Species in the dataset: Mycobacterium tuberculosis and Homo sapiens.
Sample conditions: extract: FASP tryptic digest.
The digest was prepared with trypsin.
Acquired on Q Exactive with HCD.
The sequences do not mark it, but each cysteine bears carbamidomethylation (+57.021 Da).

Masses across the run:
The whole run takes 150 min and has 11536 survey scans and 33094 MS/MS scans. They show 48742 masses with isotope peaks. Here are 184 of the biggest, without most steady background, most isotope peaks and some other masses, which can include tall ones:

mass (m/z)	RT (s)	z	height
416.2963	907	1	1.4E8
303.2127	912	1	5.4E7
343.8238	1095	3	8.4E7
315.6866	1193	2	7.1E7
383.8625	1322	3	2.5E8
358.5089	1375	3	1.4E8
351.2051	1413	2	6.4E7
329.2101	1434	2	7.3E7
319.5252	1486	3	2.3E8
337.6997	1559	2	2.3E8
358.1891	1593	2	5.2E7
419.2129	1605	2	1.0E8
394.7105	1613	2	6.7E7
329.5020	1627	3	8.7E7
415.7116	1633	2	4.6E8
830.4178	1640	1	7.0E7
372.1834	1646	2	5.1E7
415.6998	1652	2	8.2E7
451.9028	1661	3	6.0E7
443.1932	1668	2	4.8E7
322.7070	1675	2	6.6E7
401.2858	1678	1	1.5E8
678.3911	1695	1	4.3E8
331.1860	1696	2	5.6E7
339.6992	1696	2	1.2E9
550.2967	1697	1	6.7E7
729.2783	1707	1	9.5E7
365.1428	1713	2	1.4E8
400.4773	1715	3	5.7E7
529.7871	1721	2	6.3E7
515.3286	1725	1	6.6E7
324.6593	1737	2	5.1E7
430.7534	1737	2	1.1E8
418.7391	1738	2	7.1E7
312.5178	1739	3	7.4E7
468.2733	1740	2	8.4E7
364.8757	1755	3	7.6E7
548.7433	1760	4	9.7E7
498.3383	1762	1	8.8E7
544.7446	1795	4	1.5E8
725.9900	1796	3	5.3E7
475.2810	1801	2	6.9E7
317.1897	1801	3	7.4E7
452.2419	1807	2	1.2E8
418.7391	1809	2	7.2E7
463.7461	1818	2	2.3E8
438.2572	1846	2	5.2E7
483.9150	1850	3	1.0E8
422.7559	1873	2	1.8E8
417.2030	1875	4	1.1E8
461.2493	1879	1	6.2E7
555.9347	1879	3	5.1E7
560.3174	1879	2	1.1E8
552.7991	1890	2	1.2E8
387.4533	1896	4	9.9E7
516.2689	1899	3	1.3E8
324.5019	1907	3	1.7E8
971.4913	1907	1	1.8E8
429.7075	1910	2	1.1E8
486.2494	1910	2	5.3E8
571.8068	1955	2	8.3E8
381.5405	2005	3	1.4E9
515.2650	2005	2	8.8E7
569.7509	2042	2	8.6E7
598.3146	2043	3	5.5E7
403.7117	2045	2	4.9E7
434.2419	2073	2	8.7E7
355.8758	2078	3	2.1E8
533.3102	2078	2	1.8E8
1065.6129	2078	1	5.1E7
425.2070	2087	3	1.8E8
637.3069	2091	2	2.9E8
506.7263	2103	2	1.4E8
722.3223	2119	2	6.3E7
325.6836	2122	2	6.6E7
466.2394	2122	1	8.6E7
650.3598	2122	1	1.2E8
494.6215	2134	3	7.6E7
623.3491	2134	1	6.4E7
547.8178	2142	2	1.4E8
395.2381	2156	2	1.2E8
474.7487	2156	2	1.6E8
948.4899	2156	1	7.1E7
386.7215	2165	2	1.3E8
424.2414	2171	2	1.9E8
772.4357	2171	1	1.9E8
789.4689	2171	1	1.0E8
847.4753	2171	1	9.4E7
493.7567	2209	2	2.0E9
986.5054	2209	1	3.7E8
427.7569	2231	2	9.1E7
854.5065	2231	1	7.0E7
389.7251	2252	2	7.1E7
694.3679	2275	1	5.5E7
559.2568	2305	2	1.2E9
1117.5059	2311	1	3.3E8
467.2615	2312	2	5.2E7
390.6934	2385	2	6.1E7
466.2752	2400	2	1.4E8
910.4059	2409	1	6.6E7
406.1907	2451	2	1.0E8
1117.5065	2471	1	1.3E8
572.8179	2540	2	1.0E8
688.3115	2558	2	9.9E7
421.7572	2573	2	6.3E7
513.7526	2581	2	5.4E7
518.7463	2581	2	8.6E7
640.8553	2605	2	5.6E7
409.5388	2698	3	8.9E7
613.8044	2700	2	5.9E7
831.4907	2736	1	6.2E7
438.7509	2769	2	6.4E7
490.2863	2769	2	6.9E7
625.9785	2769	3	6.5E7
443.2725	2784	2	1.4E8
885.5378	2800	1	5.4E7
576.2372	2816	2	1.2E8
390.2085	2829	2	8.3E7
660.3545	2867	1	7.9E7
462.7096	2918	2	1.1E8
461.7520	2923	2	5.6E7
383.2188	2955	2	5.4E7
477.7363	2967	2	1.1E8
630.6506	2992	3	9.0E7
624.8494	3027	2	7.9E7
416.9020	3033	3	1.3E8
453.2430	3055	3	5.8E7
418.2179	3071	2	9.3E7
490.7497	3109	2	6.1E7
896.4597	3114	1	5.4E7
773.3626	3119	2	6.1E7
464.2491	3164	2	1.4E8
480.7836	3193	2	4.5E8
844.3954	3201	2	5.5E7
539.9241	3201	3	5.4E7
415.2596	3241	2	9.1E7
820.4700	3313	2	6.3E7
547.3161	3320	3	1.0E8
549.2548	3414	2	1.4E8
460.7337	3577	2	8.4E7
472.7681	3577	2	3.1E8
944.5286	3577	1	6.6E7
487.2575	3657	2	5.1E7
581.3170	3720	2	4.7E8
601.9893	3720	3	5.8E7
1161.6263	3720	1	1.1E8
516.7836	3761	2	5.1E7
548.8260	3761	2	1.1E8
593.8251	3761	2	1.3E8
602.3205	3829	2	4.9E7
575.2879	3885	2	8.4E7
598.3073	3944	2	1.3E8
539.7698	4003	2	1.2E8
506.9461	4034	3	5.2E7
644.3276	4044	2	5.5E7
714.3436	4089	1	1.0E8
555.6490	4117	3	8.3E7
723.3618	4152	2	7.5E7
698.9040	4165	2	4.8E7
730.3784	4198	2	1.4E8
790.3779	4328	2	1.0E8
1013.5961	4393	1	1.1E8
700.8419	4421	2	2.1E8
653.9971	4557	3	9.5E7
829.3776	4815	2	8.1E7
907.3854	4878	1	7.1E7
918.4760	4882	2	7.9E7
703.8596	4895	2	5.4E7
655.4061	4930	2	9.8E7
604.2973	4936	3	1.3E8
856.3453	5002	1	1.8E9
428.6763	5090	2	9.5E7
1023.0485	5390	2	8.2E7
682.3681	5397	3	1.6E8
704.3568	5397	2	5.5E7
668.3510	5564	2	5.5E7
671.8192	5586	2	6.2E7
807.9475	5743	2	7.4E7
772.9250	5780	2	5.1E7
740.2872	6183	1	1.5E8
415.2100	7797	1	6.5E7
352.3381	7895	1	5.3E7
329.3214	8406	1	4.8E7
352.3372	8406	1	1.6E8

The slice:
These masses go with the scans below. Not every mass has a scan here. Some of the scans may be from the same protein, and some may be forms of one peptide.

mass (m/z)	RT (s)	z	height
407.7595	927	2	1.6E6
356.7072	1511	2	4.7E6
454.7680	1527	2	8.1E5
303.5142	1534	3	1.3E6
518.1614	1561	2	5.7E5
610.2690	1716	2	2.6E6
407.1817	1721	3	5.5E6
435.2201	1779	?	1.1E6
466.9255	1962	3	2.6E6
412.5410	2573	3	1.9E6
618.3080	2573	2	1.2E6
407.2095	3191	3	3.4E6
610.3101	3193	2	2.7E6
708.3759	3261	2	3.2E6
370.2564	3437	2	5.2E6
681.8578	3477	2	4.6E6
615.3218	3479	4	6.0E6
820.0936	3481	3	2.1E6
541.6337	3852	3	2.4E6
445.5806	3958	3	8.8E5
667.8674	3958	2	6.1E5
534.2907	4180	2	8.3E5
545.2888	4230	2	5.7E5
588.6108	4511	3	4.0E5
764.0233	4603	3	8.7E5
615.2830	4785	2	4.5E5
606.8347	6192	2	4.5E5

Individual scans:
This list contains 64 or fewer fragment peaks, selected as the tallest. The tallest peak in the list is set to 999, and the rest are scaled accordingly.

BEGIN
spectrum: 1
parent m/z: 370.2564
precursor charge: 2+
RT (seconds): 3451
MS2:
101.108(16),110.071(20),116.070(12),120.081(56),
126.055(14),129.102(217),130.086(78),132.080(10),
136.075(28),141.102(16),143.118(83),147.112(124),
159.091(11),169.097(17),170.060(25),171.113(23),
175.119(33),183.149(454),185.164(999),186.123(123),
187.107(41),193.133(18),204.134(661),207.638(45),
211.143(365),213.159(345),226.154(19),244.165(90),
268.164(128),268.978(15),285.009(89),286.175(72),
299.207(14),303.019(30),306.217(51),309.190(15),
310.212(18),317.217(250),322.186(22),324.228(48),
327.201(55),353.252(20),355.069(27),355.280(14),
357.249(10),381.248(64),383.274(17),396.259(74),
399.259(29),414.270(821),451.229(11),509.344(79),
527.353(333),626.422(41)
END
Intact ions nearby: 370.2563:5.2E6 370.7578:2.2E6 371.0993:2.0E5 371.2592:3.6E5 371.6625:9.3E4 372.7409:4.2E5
Ranked matches:
1) LVLPLGK, probability 99%
Source protein: Coronin-1A (CORO1A, P31146) (or a close relative)
Annotated peaks:
y1	147.112
y2	204.134
y3	317.217
y4	414.270
y4++	207.638
y5	527.353
y6	626.422
b2	213.159
y1-H2O	129.102
y1-NH3	130.086
y2-H2O	186.123
y2-NH3	187.107
y3-H2O	299.207
y4-H2O	396.259
a2	185.164
int. LG-CO	143.118
int. LG	171.113
int. LP-CO	183.149
int. LP	211.143
int. PLG	268.164
int. VLP	310.212
int. LPL	324.228
int. LPLG	381.248
imm. K	101.108

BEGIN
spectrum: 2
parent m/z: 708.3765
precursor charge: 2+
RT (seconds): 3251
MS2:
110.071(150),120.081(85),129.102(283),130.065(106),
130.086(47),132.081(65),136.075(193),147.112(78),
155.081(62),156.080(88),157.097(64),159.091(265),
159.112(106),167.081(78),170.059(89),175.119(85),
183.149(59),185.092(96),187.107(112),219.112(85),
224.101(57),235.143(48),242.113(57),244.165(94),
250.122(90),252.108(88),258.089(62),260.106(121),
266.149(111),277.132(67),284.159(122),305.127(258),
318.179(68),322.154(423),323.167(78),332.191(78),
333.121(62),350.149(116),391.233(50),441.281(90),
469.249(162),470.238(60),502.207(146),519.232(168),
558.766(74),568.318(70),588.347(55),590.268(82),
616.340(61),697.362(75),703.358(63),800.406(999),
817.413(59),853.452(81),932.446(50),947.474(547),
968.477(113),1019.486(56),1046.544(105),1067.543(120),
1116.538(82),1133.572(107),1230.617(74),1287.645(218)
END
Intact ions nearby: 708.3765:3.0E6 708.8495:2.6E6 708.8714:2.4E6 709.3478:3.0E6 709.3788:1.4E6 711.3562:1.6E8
Ranked matches:
1) KPSREDLRCVR, probability 85%
Source protein: FadR family transcriptional regulator (DSJ38_10040, A0ABD7HA24, Mycobacterium tuberculosis)
Annotated peaks:
y1	175.119
y7	947.474
y10	1287.645
y6-H2O	800.406
int. PSRE	470.238

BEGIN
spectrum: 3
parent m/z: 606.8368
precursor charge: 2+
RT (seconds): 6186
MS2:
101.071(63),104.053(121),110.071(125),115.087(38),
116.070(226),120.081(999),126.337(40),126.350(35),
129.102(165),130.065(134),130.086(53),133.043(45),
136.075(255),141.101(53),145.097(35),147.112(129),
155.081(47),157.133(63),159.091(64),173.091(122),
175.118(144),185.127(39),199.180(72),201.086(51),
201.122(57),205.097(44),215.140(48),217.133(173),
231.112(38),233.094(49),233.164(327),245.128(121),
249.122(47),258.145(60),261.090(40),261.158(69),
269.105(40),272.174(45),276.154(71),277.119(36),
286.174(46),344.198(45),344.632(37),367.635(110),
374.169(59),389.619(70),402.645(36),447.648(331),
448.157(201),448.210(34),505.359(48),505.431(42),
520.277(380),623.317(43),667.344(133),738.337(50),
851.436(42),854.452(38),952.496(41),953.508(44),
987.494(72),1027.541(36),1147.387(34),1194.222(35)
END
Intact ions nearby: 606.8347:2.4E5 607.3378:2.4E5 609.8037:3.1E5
Ranked matches:
1) LFTALFPFEK, probability 99%
Source protein: Integrin alpha-M (ITGAM, P11215)
Annotated peaks:
y1	147.112
y2	276.154
y4	520.277
y5	667.344
y8	952.496
b2	261.158
y1-H2O	129.102
y1-NH3	130.086
y2-H2O	258.145
b3-H2O	344.198
a2	233.164
int. TAL	286.174
int. PFE	374.169
imm. F	120.081

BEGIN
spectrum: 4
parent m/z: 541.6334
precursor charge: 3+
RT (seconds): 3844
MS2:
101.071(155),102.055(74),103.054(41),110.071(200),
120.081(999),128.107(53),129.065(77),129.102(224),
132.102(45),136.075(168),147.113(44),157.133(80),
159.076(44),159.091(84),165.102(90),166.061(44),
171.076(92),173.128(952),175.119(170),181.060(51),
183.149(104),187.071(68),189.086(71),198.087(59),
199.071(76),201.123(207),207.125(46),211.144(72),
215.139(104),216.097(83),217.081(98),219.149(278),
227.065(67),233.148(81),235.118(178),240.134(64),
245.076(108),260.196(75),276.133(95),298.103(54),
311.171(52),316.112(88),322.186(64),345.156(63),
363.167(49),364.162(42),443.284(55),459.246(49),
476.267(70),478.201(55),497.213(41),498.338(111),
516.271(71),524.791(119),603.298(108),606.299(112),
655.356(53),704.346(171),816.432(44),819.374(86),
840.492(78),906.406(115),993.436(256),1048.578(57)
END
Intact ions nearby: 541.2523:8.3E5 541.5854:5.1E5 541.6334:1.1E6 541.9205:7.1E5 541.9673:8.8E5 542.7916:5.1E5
Ranked matches:
1) VFQSLPHENKPLTL, probability 70%
Source protein: Cystatin-B (CSTB, P04080), if the peptide is right
Annotated peaks:
y1	132.102
y2	233.148
y4	443.284
y8++	476.267
y9	1048.578
y9++	524.791
y2-H2O	215.139
y9-NH3++	516.271
a2	219.149
int. FQS-H2O	345.156
int. FQS	363.167
int. PHE	364.162
int. PHEN	478.201
int. PHENK	606.299
imm. Q	101.071
imm. E	102.055
imm. H	110.071
imm. F	120.081

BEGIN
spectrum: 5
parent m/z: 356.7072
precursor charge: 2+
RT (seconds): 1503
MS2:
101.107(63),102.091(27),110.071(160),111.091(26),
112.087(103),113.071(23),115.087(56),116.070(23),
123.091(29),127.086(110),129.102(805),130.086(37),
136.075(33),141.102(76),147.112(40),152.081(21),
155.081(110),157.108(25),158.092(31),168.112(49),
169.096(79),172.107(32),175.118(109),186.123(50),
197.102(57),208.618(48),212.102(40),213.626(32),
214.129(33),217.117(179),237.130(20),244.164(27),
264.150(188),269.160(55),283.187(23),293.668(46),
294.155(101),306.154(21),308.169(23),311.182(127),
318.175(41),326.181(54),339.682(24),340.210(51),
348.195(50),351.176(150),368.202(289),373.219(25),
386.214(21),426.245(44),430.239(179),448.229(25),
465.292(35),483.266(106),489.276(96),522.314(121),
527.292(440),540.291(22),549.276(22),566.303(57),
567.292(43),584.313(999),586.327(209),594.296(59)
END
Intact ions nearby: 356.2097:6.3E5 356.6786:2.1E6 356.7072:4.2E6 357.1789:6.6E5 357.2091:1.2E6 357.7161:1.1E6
Ranked matches:
1) KGPGRPT, probability 99%
Source protein: High mobility group protein B2 (HMGB2, P26583)
Annotated peaks:
y2	217.117
y3	373.219
y4	430.239
y5	527.292
y5++	264.150
y6	584.313
b2	186.123
y6-H2O	566.303
y6-NH3	567.292
b2-H2O	168.112
b2-NH3	169.096
a1	101.107
p-NH3++	348.195
int. GPG	212.102
int. PGR	311.182
int. GPGR	368.202
imm. R-NH3	112.087

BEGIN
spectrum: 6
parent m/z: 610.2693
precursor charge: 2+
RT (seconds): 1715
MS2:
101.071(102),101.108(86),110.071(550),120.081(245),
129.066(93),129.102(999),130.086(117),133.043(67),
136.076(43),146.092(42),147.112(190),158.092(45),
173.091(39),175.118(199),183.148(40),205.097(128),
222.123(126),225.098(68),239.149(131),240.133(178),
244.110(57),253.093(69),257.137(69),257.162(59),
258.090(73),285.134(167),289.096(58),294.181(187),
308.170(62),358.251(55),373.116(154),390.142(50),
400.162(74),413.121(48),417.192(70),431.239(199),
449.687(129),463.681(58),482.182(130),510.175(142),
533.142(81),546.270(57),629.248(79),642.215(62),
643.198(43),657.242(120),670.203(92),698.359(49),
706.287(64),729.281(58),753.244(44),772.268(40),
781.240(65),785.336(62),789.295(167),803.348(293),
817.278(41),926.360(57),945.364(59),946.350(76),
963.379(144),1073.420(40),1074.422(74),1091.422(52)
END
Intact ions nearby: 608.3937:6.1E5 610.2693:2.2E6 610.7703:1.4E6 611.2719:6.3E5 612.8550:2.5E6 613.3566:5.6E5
Ranked matches:
1) KQCPCDHFK, probability 99%
Source protein: C-X-C motif chemokine 17 (CXCL17, Q6UXB2)
Annotated peaks:
y1	147.112
y2	294.181
y3	431.239
y4	546.270
y5	706.287
y6	803.348
y7	963.379
y8	1091.422
b2	257.162
b3	417.192
b6	789.295
b7	926.360
b7++	463.681
b8	1073.420
y1-H2O	129.102
y1-NH3	130.086
y6-H2O	785.336
y7-H2O	945.364
y7-NH3	946.350
y8-NH3	1074.422
b2-H2O	239.149
b2-NH3	240.133
b3-NH3	400.162
b5-NH3	657.242
b6-NH3	772.268
a1	101.108
int. DH-CO	225.098
int. DH	253.093
int. HF-CO	257.137
int. CP	258.090
int. HF	285.134
int. QC	289.096
int. PCD	373.116
int. CDH	413.121
int. PCDH	510.175
int. CPCD	533.142
imm. Q	101.071
imm. H	110.071
imm. F	120.081
imm. C(cam)	133.043

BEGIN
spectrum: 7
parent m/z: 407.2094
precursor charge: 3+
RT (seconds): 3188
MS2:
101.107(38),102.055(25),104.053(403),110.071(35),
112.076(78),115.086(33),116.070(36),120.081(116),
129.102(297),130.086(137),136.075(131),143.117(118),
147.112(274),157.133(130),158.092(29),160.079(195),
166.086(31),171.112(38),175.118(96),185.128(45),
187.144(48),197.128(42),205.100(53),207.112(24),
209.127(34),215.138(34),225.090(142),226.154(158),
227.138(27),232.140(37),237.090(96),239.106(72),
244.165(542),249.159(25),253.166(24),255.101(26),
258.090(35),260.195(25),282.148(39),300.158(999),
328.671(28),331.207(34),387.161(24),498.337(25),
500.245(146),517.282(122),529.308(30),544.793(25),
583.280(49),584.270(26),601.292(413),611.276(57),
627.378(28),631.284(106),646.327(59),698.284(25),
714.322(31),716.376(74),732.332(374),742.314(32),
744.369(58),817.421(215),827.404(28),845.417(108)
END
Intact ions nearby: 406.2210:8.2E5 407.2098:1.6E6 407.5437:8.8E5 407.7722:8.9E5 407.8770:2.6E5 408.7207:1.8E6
Ranked matches:
1) MTLRDDMIPK, probability 90%
Source protein: Bactericidal permeability-increasing protein (BPI, P17213)
Annotated peaks:
y1	147.112
y2	244.165
y9++	544.793
b6	732.332
y1-H2O	129.102
y1-NH3	130.086
y2-H2O	226.154
y2-NH3	227.138
b6-H2O	714.322
a2	205.100
int. RDD	387.161
int. LRDD	500.245
imm. K	101.107
imm. M	104.053

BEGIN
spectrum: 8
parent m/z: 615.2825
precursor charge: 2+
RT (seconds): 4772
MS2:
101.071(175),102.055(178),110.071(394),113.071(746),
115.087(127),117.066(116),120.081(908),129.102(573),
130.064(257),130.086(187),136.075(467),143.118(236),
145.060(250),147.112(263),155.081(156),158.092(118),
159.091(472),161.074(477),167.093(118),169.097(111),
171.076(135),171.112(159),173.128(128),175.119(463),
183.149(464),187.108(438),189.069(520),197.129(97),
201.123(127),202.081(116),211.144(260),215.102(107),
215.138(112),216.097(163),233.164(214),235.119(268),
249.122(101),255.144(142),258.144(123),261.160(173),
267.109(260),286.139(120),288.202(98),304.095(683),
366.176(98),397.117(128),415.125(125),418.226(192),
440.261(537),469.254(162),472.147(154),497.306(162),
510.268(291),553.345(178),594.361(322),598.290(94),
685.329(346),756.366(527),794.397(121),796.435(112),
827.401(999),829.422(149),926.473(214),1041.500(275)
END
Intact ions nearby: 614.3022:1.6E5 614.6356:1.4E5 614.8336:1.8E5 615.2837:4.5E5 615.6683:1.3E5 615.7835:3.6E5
Ranked matches:
1) GMDVAASEFFR, probability 99%
Source protein: Alpha-enolase (ENO1, P06733)
Annotated peaks:
y1	175.119
y3	469.254
y5	685.329
y6	756.366
y7	827.401
y8	926.473
y9	1041.500
b2	189.069
b3	304.095
y1-NH3	158.092
a2	161.074
int. DVA	286.139
imm. E	102.055
imm. F	120.081

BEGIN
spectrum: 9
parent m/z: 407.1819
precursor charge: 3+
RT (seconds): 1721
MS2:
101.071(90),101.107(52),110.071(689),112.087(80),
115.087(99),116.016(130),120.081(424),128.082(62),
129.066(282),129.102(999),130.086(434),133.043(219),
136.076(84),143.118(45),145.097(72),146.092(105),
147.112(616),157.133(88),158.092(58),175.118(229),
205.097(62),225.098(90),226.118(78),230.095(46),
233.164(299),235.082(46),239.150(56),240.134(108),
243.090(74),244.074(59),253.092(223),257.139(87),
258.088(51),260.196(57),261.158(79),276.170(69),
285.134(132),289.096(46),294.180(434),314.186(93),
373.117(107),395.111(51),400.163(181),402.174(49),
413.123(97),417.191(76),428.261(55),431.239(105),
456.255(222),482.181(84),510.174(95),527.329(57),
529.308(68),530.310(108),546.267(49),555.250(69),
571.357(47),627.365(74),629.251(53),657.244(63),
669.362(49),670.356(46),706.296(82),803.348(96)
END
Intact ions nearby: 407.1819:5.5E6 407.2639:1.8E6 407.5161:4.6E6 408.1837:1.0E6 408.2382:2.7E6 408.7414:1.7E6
The same neutral mass as scan 6, at another charge and at about the same time. Recurring here: that scan's b3, y1, y2, y3, y4, y5 and y6.
Ranked matches:
1) KQCPCDHFK, probability 99%
Source protein: C-X-C motif chemokine 17 (CXCL17, Q6UXB2)
Annotated peaks:
y1	147.112
y2	294.180
y3	431.239
y4	546.267
y5	706.296
y6	803.348
y6++	402.174
b3	417.191
y1-H2O	129.102
y1-NH3	130.086
y2-H2O	276.170
b2-H2O	239.150
b2-NH3	240.134
b2-H2O++	120.081
b3-NH3	400.163
b5-NH3	657.244
a1	101.107
int. PCD	373.117
int. CDH	413.123
int. PCDH	510.174
imm. Q	101.071
imm. H	110.071
imm. C(cam)	133.043

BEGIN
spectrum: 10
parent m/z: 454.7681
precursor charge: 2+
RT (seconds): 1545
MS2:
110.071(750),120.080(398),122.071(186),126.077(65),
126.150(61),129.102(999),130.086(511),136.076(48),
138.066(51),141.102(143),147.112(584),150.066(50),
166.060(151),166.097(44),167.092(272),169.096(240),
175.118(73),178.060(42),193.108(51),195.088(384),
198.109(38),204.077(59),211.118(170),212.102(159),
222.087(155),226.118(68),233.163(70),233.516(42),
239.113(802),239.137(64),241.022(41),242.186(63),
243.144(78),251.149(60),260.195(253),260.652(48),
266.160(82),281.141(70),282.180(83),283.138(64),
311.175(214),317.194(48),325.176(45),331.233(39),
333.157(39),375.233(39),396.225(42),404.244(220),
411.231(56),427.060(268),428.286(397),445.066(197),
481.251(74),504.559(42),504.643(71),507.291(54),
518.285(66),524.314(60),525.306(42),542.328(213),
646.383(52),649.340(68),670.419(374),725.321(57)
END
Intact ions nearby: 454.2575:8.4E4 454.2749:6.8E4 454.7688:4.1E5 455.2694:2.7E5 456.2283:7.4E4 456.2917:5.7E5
Ranked matches:
1) THKNPALK, probability 99%
Source protein: Adenylyl cyclase-associated protein 1 (CAP1, Q01518)
Annotated peaks:
y1	147.112
y2	260.195
y3	331.233
y4	428.286
y5	542.328
y6	670.419
y7++	404.244
b2	239.113
b4	481.251
b6	649.340
b6++	325.176
y1-H2O	129.102
y1-NH3	130.086
y2-H2O	242.186
y5-NH3	525.306
b5-NH3++	281.141
a2	211.118
int. PA-CO	141.102
int. PA	169.096
int. NP	212.102
int. KN	243.144
int. HK	266.160
int. PAL	282.180
int. NPA	283.138
int. NPAL	396.225
int. KNPA	411.231
imm. H	110.071

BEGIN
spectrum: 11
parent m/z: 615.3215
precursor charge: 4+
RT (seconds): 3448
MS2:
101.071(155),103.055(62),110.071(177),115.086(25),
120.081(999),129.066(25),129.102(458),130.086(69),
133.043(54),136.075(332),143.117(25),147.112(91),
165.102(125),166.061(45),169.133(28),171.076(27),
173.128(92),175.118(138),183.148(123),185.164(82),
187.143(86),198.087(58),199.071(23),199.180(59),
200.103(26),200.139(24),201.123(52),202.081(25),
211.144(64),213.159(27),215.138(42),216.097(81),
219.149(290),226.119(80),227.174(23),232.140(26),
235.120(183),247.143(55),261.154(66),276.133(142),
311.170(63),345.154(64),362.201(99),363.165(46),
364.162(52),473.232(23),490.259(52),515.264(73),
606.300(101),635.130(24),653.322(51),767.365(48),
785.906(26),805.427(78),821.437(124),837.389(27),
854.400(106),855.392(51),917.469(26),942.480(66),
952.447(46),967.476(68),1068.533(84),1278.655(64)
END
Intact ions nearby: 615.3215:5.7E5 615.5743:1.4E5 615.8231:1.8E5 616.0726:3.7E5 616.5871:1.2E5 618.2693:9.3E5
Ranked matches:
1) VFQSLPHENKPLTLSNYQTNK, probability 99%
Source protein: Cystatin-B (CSTB, P04080)
Annotated peaks:
y1	147.112
y2	261.154
y3	362.201
y4	490.259
y5	653.322
y6	767.365
y7	854.400
y8	967.476
y9	1068.533
y11	1278.655
y16++	942.480
b2	247.143
y1-H2O	129.102
y1-NH3	130.086
y4-NH3	473.232
a2	219.149
int. SL-CO	173.128
int. LP-CO	183.148
int. LT-CO	187.143
int. QS-H2O	198.087
int. SL	201.123
int. SN	202.081
int. LP	211.144
int. LT	215.138
int. QS	216.097
int. PH	235.120
int. FQ	276.133
int. FQS-H2O	345.154
int. FQS	363.165
int. PHE	364.162
int. PHENK	606.300
imm. Q	101.071
imm. H	110.071
imm. F	120.081
imm. Y	136.075

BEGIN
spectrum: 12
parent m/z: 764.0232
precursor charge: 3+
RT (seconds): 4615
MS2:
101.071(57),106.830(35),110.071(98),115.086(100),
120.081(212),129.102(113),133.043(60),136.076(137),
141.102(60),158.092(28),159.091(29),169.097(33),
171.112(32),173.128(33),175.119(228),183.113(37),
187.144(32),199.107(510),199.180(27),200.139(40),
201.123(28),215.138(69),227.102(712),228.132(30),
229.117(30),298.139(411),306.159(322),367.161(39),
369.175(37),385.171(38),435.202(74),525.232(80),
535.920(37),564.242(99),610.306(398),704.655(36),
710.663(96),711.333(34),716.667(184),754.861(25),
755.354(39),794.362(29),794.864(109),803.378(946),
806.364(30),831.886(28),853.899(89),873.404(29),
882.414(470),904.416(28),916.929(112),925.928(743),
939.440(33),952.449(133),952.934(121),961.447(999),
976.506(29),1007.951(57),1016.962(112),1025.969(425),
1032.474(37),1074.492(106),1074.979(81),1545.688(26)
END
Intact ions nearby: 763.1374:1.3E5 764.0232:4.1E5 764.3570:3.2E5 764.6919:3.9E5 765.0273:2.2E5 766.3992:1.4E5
Ranked matches:
1) AAPEASGTPSSDAVSRLEEEMR, probability 99%
Source protein: Coronin-1A (CORO1A, P31146)
Annotated peaks:
y1	175.119
y2	306.159
y3	435.202
y4	564.242
y6	806.364
y10++	610.306
y12++	711.333
y14++	803.378
y15++	853.899
y16++	882.414
y17++	925.928
y18++	961.447
y19++	1025.969
y20++	1074.492
y20+++	716.667
b4	369.175
y1-NH3	158.092
y8-NH3	1032.474
y14-NH3++	794.864
y16-H2O++	873.404
y17-H2O++	916.929
y18-H2O++	952.449
y18-NH3++	952.934
y19-H2O++	1016.962
a2	115.086
int. AP-CO	141.102
int. AP	169.097
int. AV	171.112
int. TP	199.107
int. PE	227.102
int. APE	298.139
int. PEAS	385.171

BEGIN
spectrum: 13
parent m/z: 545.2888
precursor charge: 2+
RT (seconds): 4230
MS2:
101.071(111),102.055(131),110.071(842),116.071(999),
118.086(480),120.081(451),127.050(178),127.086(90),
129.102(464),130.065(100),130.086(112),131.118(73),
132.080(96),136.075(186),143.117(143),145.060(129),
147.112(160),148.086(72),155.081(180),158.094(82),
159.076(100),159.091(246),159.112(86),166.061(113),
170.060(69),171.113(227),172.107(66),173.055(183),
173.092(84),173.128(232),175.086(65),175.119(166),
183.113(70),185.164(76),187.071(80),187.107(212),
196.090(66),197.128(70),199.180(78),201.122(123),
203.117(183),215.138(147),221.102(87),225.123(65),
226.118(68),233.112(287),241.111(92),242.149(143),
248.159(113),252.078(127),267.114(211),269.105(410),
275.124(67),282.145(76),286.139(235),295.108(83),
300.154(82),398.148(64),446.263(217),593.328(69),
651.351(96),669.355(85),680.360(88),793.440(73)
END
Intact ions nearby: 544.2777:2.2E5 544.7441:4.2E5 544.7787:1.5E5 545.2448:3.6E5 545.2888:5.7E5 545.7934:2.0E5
Ranked matches:
1) LQGTTSVLGDV, probability 50%
Source protein: BPI fold-containing family B member 2 (BPIFB2, Q8N4F0), if the peptide is right
Annotated peaks:
y1	118.086
y2	233.112
b2	242.149
b2-NH3	225.123
b3-NH3	282.145
b7-H2O	669.355
imm. Q	101.071

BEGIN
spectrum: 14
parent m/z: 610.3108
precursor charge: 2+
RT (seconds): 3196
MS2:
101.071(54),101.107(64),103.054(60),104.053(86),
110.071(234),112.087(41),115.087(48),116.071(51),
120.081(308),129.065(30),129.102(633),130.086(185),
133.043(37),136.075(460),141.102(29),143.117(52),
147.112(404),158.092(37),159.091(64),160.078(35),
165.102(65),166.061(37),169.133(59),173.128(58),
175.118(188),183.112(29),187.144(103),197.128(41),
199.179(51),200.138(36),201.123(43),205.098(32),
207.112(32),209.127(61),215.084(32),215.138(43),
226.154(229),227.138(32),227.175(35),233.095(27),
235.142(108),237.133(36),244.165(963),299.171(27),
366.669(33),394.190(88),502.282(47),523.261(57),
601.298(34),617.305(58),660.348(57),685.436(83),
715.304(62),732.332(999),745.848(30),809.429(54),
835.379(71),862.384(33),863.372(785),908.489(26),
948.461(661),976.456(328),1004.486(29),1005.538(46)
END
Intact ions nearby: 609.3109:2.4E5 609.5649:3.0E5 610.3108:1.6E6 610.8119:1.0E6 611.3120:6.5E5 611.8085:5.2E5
The same neutral mass as scan 7, at another charge and at about the same time. Shared peaks include that scan's b6, y1 and y2.
Ranked matches:
1) MTLRDDMIPK, probability 99%
Source protein: Bactericidal permeability-increasing protein (BPI, P17213)
Annotated peaks:
y1	147.112
y2	244.165
b2	233.095
b4	502.282
b5	617.305
b6	732.332
b6++	366.669
b7	863.372
b8	976.456
y1-H2O	129.102
y1-NH3	130.086
y2-H2O	226.154
y2-NH3	227.138
b2-H2O	215.084
b6-NH3	715.304
a2	205.098
a7	835.379
a8	948.461
int. TL-CO	187.144
int. TL-H2O	197.128
int. TL	215.138
imm. K	101.107
imm. M	104.053
imm. R-NH3	112.087

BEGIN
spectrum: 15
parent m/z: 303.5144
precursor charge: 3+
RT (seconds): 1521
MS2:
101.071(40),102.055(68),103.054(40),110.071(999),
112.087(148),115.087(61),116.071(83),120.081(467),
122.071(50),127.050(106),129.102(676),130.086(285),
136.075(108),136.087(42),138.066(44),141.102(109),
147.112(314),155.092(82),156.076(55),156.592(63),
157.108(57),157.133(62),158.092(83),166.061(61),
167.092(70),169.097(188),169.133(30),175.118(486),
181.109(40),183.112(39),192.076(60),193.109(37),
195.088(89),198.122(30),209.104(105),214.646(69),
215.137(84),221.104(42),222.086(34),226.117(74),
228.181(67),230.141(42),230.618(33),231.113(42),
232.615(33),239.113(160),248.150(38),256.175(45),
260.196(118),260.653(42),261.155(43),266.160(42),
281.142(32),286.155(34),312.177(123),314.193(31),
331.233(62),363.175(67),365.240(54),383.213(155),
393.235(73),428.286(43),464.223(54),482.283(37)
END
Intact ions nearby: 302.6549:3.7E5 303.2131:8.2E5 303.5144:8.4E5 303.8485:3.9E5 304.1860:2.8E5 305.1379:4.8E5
Same neutral mass as scan 10, at another charge and at about the same time. The peaks in common include that scan's b2, y1, y2, y3 and y4.
Ranked matches:
1) THKNPALK, probability 99%
Source protein: Adenylyl cyclase-associated protein 1 (CAP1, Q01518)
Annotated peaks:
y1	147.112
y2	260.196
y3	331.233
y4	428.286
y4++	214.646
b2	239.113
y1-H2O	129.102
y1-NH3	130.086
b2-H2O	221.104
b4-NH3	464.223
b4-NH3++	232.615
b5-NH3++	281.142
imm. H	110.071

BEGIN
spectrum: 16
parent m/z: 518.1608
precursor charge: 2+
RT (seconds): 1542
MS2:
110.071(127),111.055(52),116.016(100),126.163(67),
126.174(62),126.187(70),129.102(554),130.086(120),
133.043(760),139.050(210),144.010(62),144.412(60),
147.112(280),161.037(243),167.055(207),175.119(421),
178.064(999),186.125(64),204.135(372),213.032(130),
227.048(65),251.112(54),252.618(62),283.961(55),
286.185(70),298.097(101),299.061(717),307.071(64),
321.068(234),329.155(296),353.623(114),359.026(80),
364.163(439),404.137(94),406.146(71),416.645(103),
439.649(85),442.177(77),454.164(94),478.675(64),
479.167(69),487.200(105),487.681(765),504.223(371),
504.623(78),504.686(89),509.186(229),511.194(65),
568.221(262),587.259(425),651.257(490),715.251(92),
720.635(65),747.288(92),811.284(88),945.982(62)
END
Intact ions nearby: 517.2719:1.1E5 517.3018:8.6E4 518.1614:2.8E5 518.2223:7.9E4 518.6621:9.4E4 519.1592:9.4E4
Ranked matches:
1) CCM[Oxidation]GM[Oxidation]CGK, probability 99%
Source protein: Antileukoproteinase (SLPI, P03973)
Annotated peaks:
y1	147.112
y2	204.135
y3	364.163
y4	511.194
y5	568.221
y6	715.251
b2	321.068
y1-H2O	129.102
y1-NH3	130.086
y2-H2O	186.125
y5-CH4SO	504.223
y6-CH4SO	651.257
y7-CH4SO	811.284
a1	133.043

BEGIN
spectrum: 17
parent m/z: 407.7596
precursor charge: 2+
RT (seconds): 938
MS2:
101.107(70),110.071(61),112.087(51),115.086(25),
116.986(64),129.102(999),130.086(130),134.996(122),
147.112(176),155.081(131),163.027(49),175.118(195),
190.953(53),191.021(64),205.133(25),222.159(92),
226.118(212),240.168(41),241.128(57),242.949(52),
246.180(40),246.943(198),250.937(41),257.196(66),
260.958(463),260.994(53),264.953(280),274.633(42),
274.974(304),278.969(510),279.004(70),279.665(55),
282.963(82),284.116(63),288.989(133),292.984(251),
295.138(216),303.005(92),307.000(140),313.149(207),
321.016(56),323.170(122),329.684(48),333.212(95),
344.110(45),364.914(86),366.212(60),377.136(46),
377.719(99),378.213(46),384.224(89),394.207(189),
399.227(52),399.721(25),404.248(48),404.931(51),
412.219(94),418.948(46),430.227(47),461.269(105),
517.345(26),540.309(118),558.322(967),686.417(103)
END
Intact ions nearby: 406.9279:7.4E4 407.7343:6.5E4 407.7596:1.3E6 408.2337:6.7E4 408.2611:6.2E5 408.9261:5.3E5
Ranked matches:
1) KKPGASVK, probability 99%
Source protein: Immunoglobulin heavy variable 1-46 (IGHV1-46, P01743) (or a close relative)
Annotated peaks:
y1	147.112
y2	246.180
y3	333.212
y4	404.248
y5	461.269
y6	558.322
y6++	279.665
y7	686.417
b2	257.196
y1-H2O	129.102
y1-NH3	130.086
y6-H2O	540.309
b2-NH3	240.168
a1	101.107
int. PGA	226.118
int. PGAS	313.149
int. PGASV	412.219

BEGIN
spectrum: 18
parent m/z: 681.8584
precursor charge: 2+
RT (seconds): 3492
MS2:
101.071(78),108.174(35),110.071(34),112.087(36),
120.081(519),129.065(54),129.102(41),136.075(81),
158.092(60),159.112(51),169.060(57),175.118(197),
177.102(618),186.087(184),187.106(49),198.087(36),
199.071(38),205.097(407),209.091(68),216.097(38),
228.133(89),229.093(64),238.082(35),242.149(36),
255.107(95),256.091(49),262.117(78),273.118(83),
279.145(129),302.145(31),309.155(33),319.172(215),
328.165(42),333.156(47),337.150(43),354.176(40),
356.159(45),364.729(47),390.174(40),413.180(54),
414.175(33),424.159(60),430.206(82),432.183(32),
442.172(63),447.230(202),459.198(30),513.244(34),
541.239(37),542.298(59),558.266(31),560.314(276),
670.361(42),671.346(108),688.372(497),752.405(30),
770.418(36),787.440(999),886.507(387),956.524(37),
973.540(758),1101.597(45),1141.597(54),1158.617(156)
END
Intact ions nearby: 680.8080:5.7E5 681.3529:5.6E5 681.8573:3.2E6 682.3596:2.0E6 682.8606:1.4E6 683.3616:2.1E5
Ranked matches:
1) GFGQSVVQLQGSR, probability 99%
Source protein: Integrin alpha-M (ITGAM, P11215)
Annotated peaks:
y1	175.118
y3	319.172
y4	447.230
y5	560.314
y6	688.372
y7	787.440
y8	886.507
y9	973.540
y10	1101.597
y11	1158.617
b2	205.097
b3	262.117
b4	390.174
y1-NH3	158.092
y3-NH3	302.145
y4-NH3	430.206
y5-H2O	542.298
y6-H2O	670.361
y6-NH3	671.346
y7-NH3	770.418
y11-NH3	1141.597
b5-H2O	459.198
b6-H2O	558.266
a2	177.102
int. SV-CO	159.112
int. GQ	186.087
int. SV	187.106
int. QS-H2O	198.087
int. QS	216.097
int. VQ	228.133
int. QL	242.149
int. GQS-H2O	255.107
int. GQS	273.118
int. FGQ	333.156
imm. Q	101.071
imm. R-NH3	112.087
imm. F	120.081

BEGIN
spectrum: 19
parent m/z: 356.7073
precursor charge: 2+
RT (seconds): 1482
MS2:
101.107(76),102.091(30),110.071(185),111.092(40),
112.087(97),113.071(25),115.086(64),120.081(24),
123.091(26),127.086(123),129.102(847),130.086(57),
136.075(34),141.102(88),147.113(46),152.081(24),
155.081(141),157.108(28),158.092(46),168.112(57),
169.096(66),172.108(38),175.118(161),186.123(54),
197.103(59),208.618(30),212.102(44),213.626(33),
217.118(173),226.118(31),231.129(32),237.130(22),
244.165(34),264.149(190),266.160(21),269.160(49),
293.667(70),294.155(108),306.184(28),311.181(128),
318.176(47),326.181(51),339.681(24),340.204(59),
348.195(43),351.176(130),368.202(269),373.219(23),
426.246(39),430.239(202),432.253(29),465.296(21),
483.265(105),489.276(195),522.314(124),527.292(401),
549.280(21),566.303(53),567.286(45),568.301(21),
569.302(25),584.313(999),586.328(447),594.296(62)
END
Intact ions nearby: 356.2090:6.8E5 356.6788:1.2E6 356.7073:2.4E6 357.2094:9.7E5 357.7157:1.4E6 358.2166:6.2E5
The same precursor as scan 5 and at about the same time. Shared peaks include that scan's b2, y2, y3, y4, y5, y5++ and y6.
Ranked matches:
1) KGPGRPT, probability 99%
Source protein: High mobility group protein B2 (HMGB2, P26583)
Annotated peaks:
y2	217.118
y3	373.219
y4	430.239
y5	527.292
y5++	264.149
y6	584.313
b2	186.123
y6-H2O	566.303
y6-NH3	567.286
b2-H2O	168.112
b2-NH3	169.096
a1	101.107
p-NH3++	348.195
int. GPG	212.102
int. PGR	311.181
int. GPGR	368.202
imm. R-NH3	112.087

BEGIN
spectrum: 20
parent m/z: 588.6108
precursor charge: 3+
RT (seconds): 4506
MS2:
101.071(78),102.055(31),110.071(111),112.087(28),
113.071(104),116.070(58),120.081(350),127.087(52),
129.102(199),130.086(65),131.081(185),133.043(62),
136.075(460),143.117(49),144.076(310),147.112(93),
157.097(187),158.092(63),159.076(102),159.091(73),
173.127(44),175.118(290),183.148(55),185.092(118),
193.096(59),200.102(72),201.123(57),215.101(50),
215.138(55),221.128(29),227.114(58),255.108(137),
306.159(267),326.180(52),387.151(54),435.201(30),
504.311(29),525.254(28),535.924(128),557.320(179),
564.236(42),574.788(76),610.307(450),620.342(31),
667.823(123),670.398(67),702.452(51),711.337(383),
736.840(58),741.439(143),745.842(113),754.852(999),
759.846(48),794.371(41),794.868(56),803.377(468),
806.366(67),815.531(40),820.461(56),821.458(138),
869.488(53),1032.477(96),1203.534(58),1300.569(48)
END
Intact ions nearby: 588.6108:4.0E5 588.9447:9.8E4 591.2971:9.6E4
Against scan 12, this peptide measures about 526.24 Da lighter. Shared peaks include that scan's y1, y2, y3, y6, y10++, y12++ and y14++.
Ranked matches:
1) GTPSSDAVSRLEEEMR, probability 99%
Source protein: Coronin-1A (CORO1A, P31146)
Annotated peaks:
y1	175.118
y2	306.159
y3	435.201
y6	806.366
y8++	525.254
y9++	574.788
y10++	610.307
y11++	667.823
y12++	711.337
y13++	754.852
y14++	803.377
y14+++	535.924
b2	159.076
y1-NH3	158.092
y8-NH3	1032.477
y13-H2O++	745.842
y14-H2O++	794.371
y14-NH3++	794.868
a2	131.081
int. PS-CO	157.097
int. PS	185.092
int. PSSD	387.151
imm. E	102.055
imm. R-NH3	112.087

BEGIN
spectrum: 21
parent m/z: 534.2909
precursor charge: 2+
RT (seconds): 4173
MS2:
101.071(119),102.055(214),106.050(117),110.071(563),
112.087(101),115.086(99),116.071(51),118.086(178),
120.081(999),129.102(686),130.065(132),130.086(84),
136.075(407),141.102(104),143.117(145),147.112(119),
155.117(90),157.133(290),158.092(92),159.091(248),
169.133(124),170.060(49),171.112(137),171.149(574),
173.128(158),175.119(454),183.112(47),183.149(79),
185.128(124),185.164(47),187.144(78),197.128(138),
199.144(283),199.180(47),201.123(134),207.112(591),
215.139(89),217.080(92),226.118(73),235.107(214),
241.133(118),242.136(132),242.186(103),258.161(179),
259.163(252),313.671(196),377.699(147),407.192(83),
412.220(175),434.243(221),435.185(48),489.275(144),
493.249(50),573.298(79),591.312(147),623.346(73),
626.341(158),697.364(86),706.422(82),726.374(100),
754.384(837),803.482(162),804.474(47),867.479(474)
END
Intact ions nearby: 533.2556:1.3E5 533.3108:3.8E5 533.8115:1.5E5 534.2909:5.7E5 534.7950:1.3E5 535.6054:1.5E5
Ranked matches:
1) SFIKDYPVV, probability 95%
Source protein: Alpha-enolase (ENO1, P06733)
Annotated peaks:
y1	118.086
b2	235.107
b5	591.312
b6	754.384
b6++	377.699
y2-H2O	199.144
b5-H2O	573.298
a2	207.112
int. KDY	407.192
imm. F	120.081
imm. Y	136.075

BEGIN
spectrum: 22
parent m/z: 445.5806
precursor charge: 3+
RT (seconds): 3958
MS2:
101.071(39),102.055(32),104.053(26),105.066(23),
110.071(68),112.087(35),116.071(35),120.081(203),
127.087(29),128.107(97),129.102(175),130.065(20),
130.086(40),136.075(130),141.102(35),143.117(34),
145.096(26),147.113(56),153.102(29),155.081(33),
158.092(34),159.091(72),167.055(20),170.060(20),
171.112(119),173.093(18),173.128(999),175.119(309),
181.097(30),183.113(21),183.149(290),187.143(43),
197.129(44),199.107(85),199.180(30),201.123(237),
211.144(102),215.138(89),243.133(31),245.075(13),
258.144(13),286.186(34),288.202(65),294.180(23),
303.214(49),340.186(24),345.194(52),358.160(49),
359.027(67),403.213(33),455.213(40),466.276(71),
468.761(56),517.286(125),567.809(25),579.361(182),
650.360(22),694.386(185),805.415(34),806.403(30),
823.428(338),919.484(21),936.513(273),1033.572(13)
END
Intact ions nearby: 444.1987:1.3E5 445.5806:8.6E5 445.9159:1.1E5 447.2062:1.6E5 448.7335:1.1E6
Ranked matches:
1) SITPLEDLYKR, probability 99%
Source protein: Rab GDP dissociation inhibitor beta (GDI2, P50395)
Annotated peaks:
y1	175.119
y2	303.214
y3	466.276
y4	579.361
y5	694.386
y6	823.428
y7	936.513
y7++	468.761
y8	1033.572
y8++	517.286
y8+++	345.194
y9++	567.809
b2	201.123
y1-NH3	158.092
y2-NH3	286.186
y6-H2O	805.415
y6-NH3	806.403
y6-H2O++	403.213
y7-NH3	919.484
b2-H2O	183.113
a2	173.128
int. TP-CO	171.112
int. TP-H2O	181.097
int. PL-CO	183.149
int. IT-CO	187.143
int. IT-H2O	197.129
int. TP	199.107
int. PL	211.144
int. IT	215.138
int. LE	243.133
int. ED	245.075
int. PLE	340.186
int. LED	358.160
int. PLED	455.213
imm. E	102.055
imm. R-NH3	112.087
imm. Y	136.075

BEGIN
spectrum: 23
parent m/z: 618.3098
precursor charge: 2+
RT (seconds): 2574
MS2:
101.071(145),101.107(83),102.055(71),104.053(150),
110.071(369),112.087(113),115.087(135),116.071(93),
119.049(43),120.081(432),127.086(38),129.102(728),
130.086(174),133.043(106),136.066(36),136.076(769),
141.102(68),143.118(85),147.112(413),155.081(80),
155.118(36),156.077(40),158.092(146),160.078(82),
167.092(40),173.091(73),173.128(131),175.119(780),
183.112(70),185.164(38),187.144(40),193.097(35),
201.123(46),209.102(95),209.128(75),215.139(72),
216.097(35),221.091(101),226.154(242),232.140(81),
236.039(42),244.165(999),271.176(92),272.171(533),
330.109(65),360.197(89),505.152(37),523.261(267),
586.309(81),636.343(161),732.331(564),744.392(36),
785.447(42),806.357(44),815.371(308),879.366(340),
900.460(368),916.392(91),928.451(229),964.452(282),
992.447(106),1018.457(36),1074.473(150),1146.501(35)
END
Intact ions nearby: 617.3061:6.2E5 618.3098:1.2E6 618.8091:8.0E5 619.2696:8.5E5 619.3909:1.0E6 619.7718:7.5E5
Compared with scan 14, the neutral mass is about 16.00 Da heavier. Recurring here: that scan's b6, y1 and y2. Moved by the same mass: that scan's b7 to 879.366, b8 to 992.447.
Ranked matches:
1) MTLRDDM[Oxidation]IPK, probability 90%
Source protein: Bactericidal permeability-increasing protein (BPI, P17213)
Annotated peaks:
y1	147.112
y2	244.165
b6	732.331
b7	879.366
b8	992.447
y1-H2O	129.102
y1-NH3	130.086
y2-H2O	226.154
b7-CH4SO	815.371
b8-CH4SO	928.451
a8	964.452
p-CH4SO++	586.309
imm. K	101.107
imm. M	104.053
imm. R-NH3	112.087

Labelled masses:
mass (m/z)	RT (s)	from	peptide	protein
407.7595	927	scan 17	KKPGASVK	IGHV1-46 (or a close relative)
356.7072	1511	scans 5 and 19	KGPGRPT	HMGB2
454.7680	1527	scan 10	THKNPALK	CAP1
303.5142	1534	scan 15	THKNPALK	CAP1
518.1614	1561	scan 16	CCM[Oxidation]GM[Oxidation]CGK	SLPI
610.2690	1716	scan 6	KQCPCDHFK	CXCL17
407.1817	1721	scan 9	KQCPCDHFK	CXCL17
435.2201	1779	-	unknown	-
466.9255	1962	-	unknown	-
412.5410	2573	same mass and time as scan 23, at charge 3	MTLRDDM[Oxidation]IPK	BPI
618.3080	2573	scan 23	MTLRDDM[Oxidation]IPK	BPI
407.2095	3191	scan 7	MTLRDDMIPK	BPI
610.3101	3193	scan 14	MTLRDDMIPK	BPI
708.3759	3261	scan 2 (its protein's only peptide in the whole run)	KPSREDLRCVR	FadR family transcriptional regulator (A0ABD7HA24) (rests on one peptide)
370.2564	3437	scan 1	LVLPLGK	CORO1A (or a close relative)
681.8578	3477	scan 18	GFGQSVVQLQGSR	ITGAM
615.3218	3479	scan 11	VFQSLPHENKPLTLSNYQTNK	CSTB
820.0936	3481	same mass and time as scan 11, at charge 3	VFQSLPHENKPLTLSNYQTNK	CSTB
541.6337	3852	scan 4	VFQSLPHENKPLTL (uncertain)	CSTB, if the peptide is right
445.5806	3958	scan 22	SITPLEDLYKR	GDI2
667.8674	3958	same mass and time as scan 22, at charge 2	SITPLEDLYKR	GDI2
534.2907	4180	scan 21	SFIKDYPVV	ENO1
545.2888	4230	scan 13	LQGTTSVLGDV (only a guess)	BPIFB2, if the peptide is right
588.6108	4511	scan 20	GTPSSDAVSRLEEEMR	CORO1A
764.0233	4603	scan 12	AAPEASGTPSSDAVSRLEEEMR	CORO1A
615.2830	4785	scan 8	GMDVAASEFFR	ENO1
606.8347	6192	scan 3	LFTALFPFEK	ITGAM

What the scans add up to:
- Scans 1, 12 and 20: 3 peptides of Coronin-1A (CORO1A, P31146). These scans cover residues 60-66 and 417-438 of its 461 residues. 1 of the peptides could also come from a close relative.
- Scans 3 and 18: 2 peptides of Integrin alpha-M (ITGAM, P11215). These scans cover residues 33-45 and 759-768 of its 1152 residues.
- Scans 8 and 21: 2 peptides of Alpha-enolase (ENO1, P06733). These scans cover residues 243-253 and 282-290 of its 434 residues.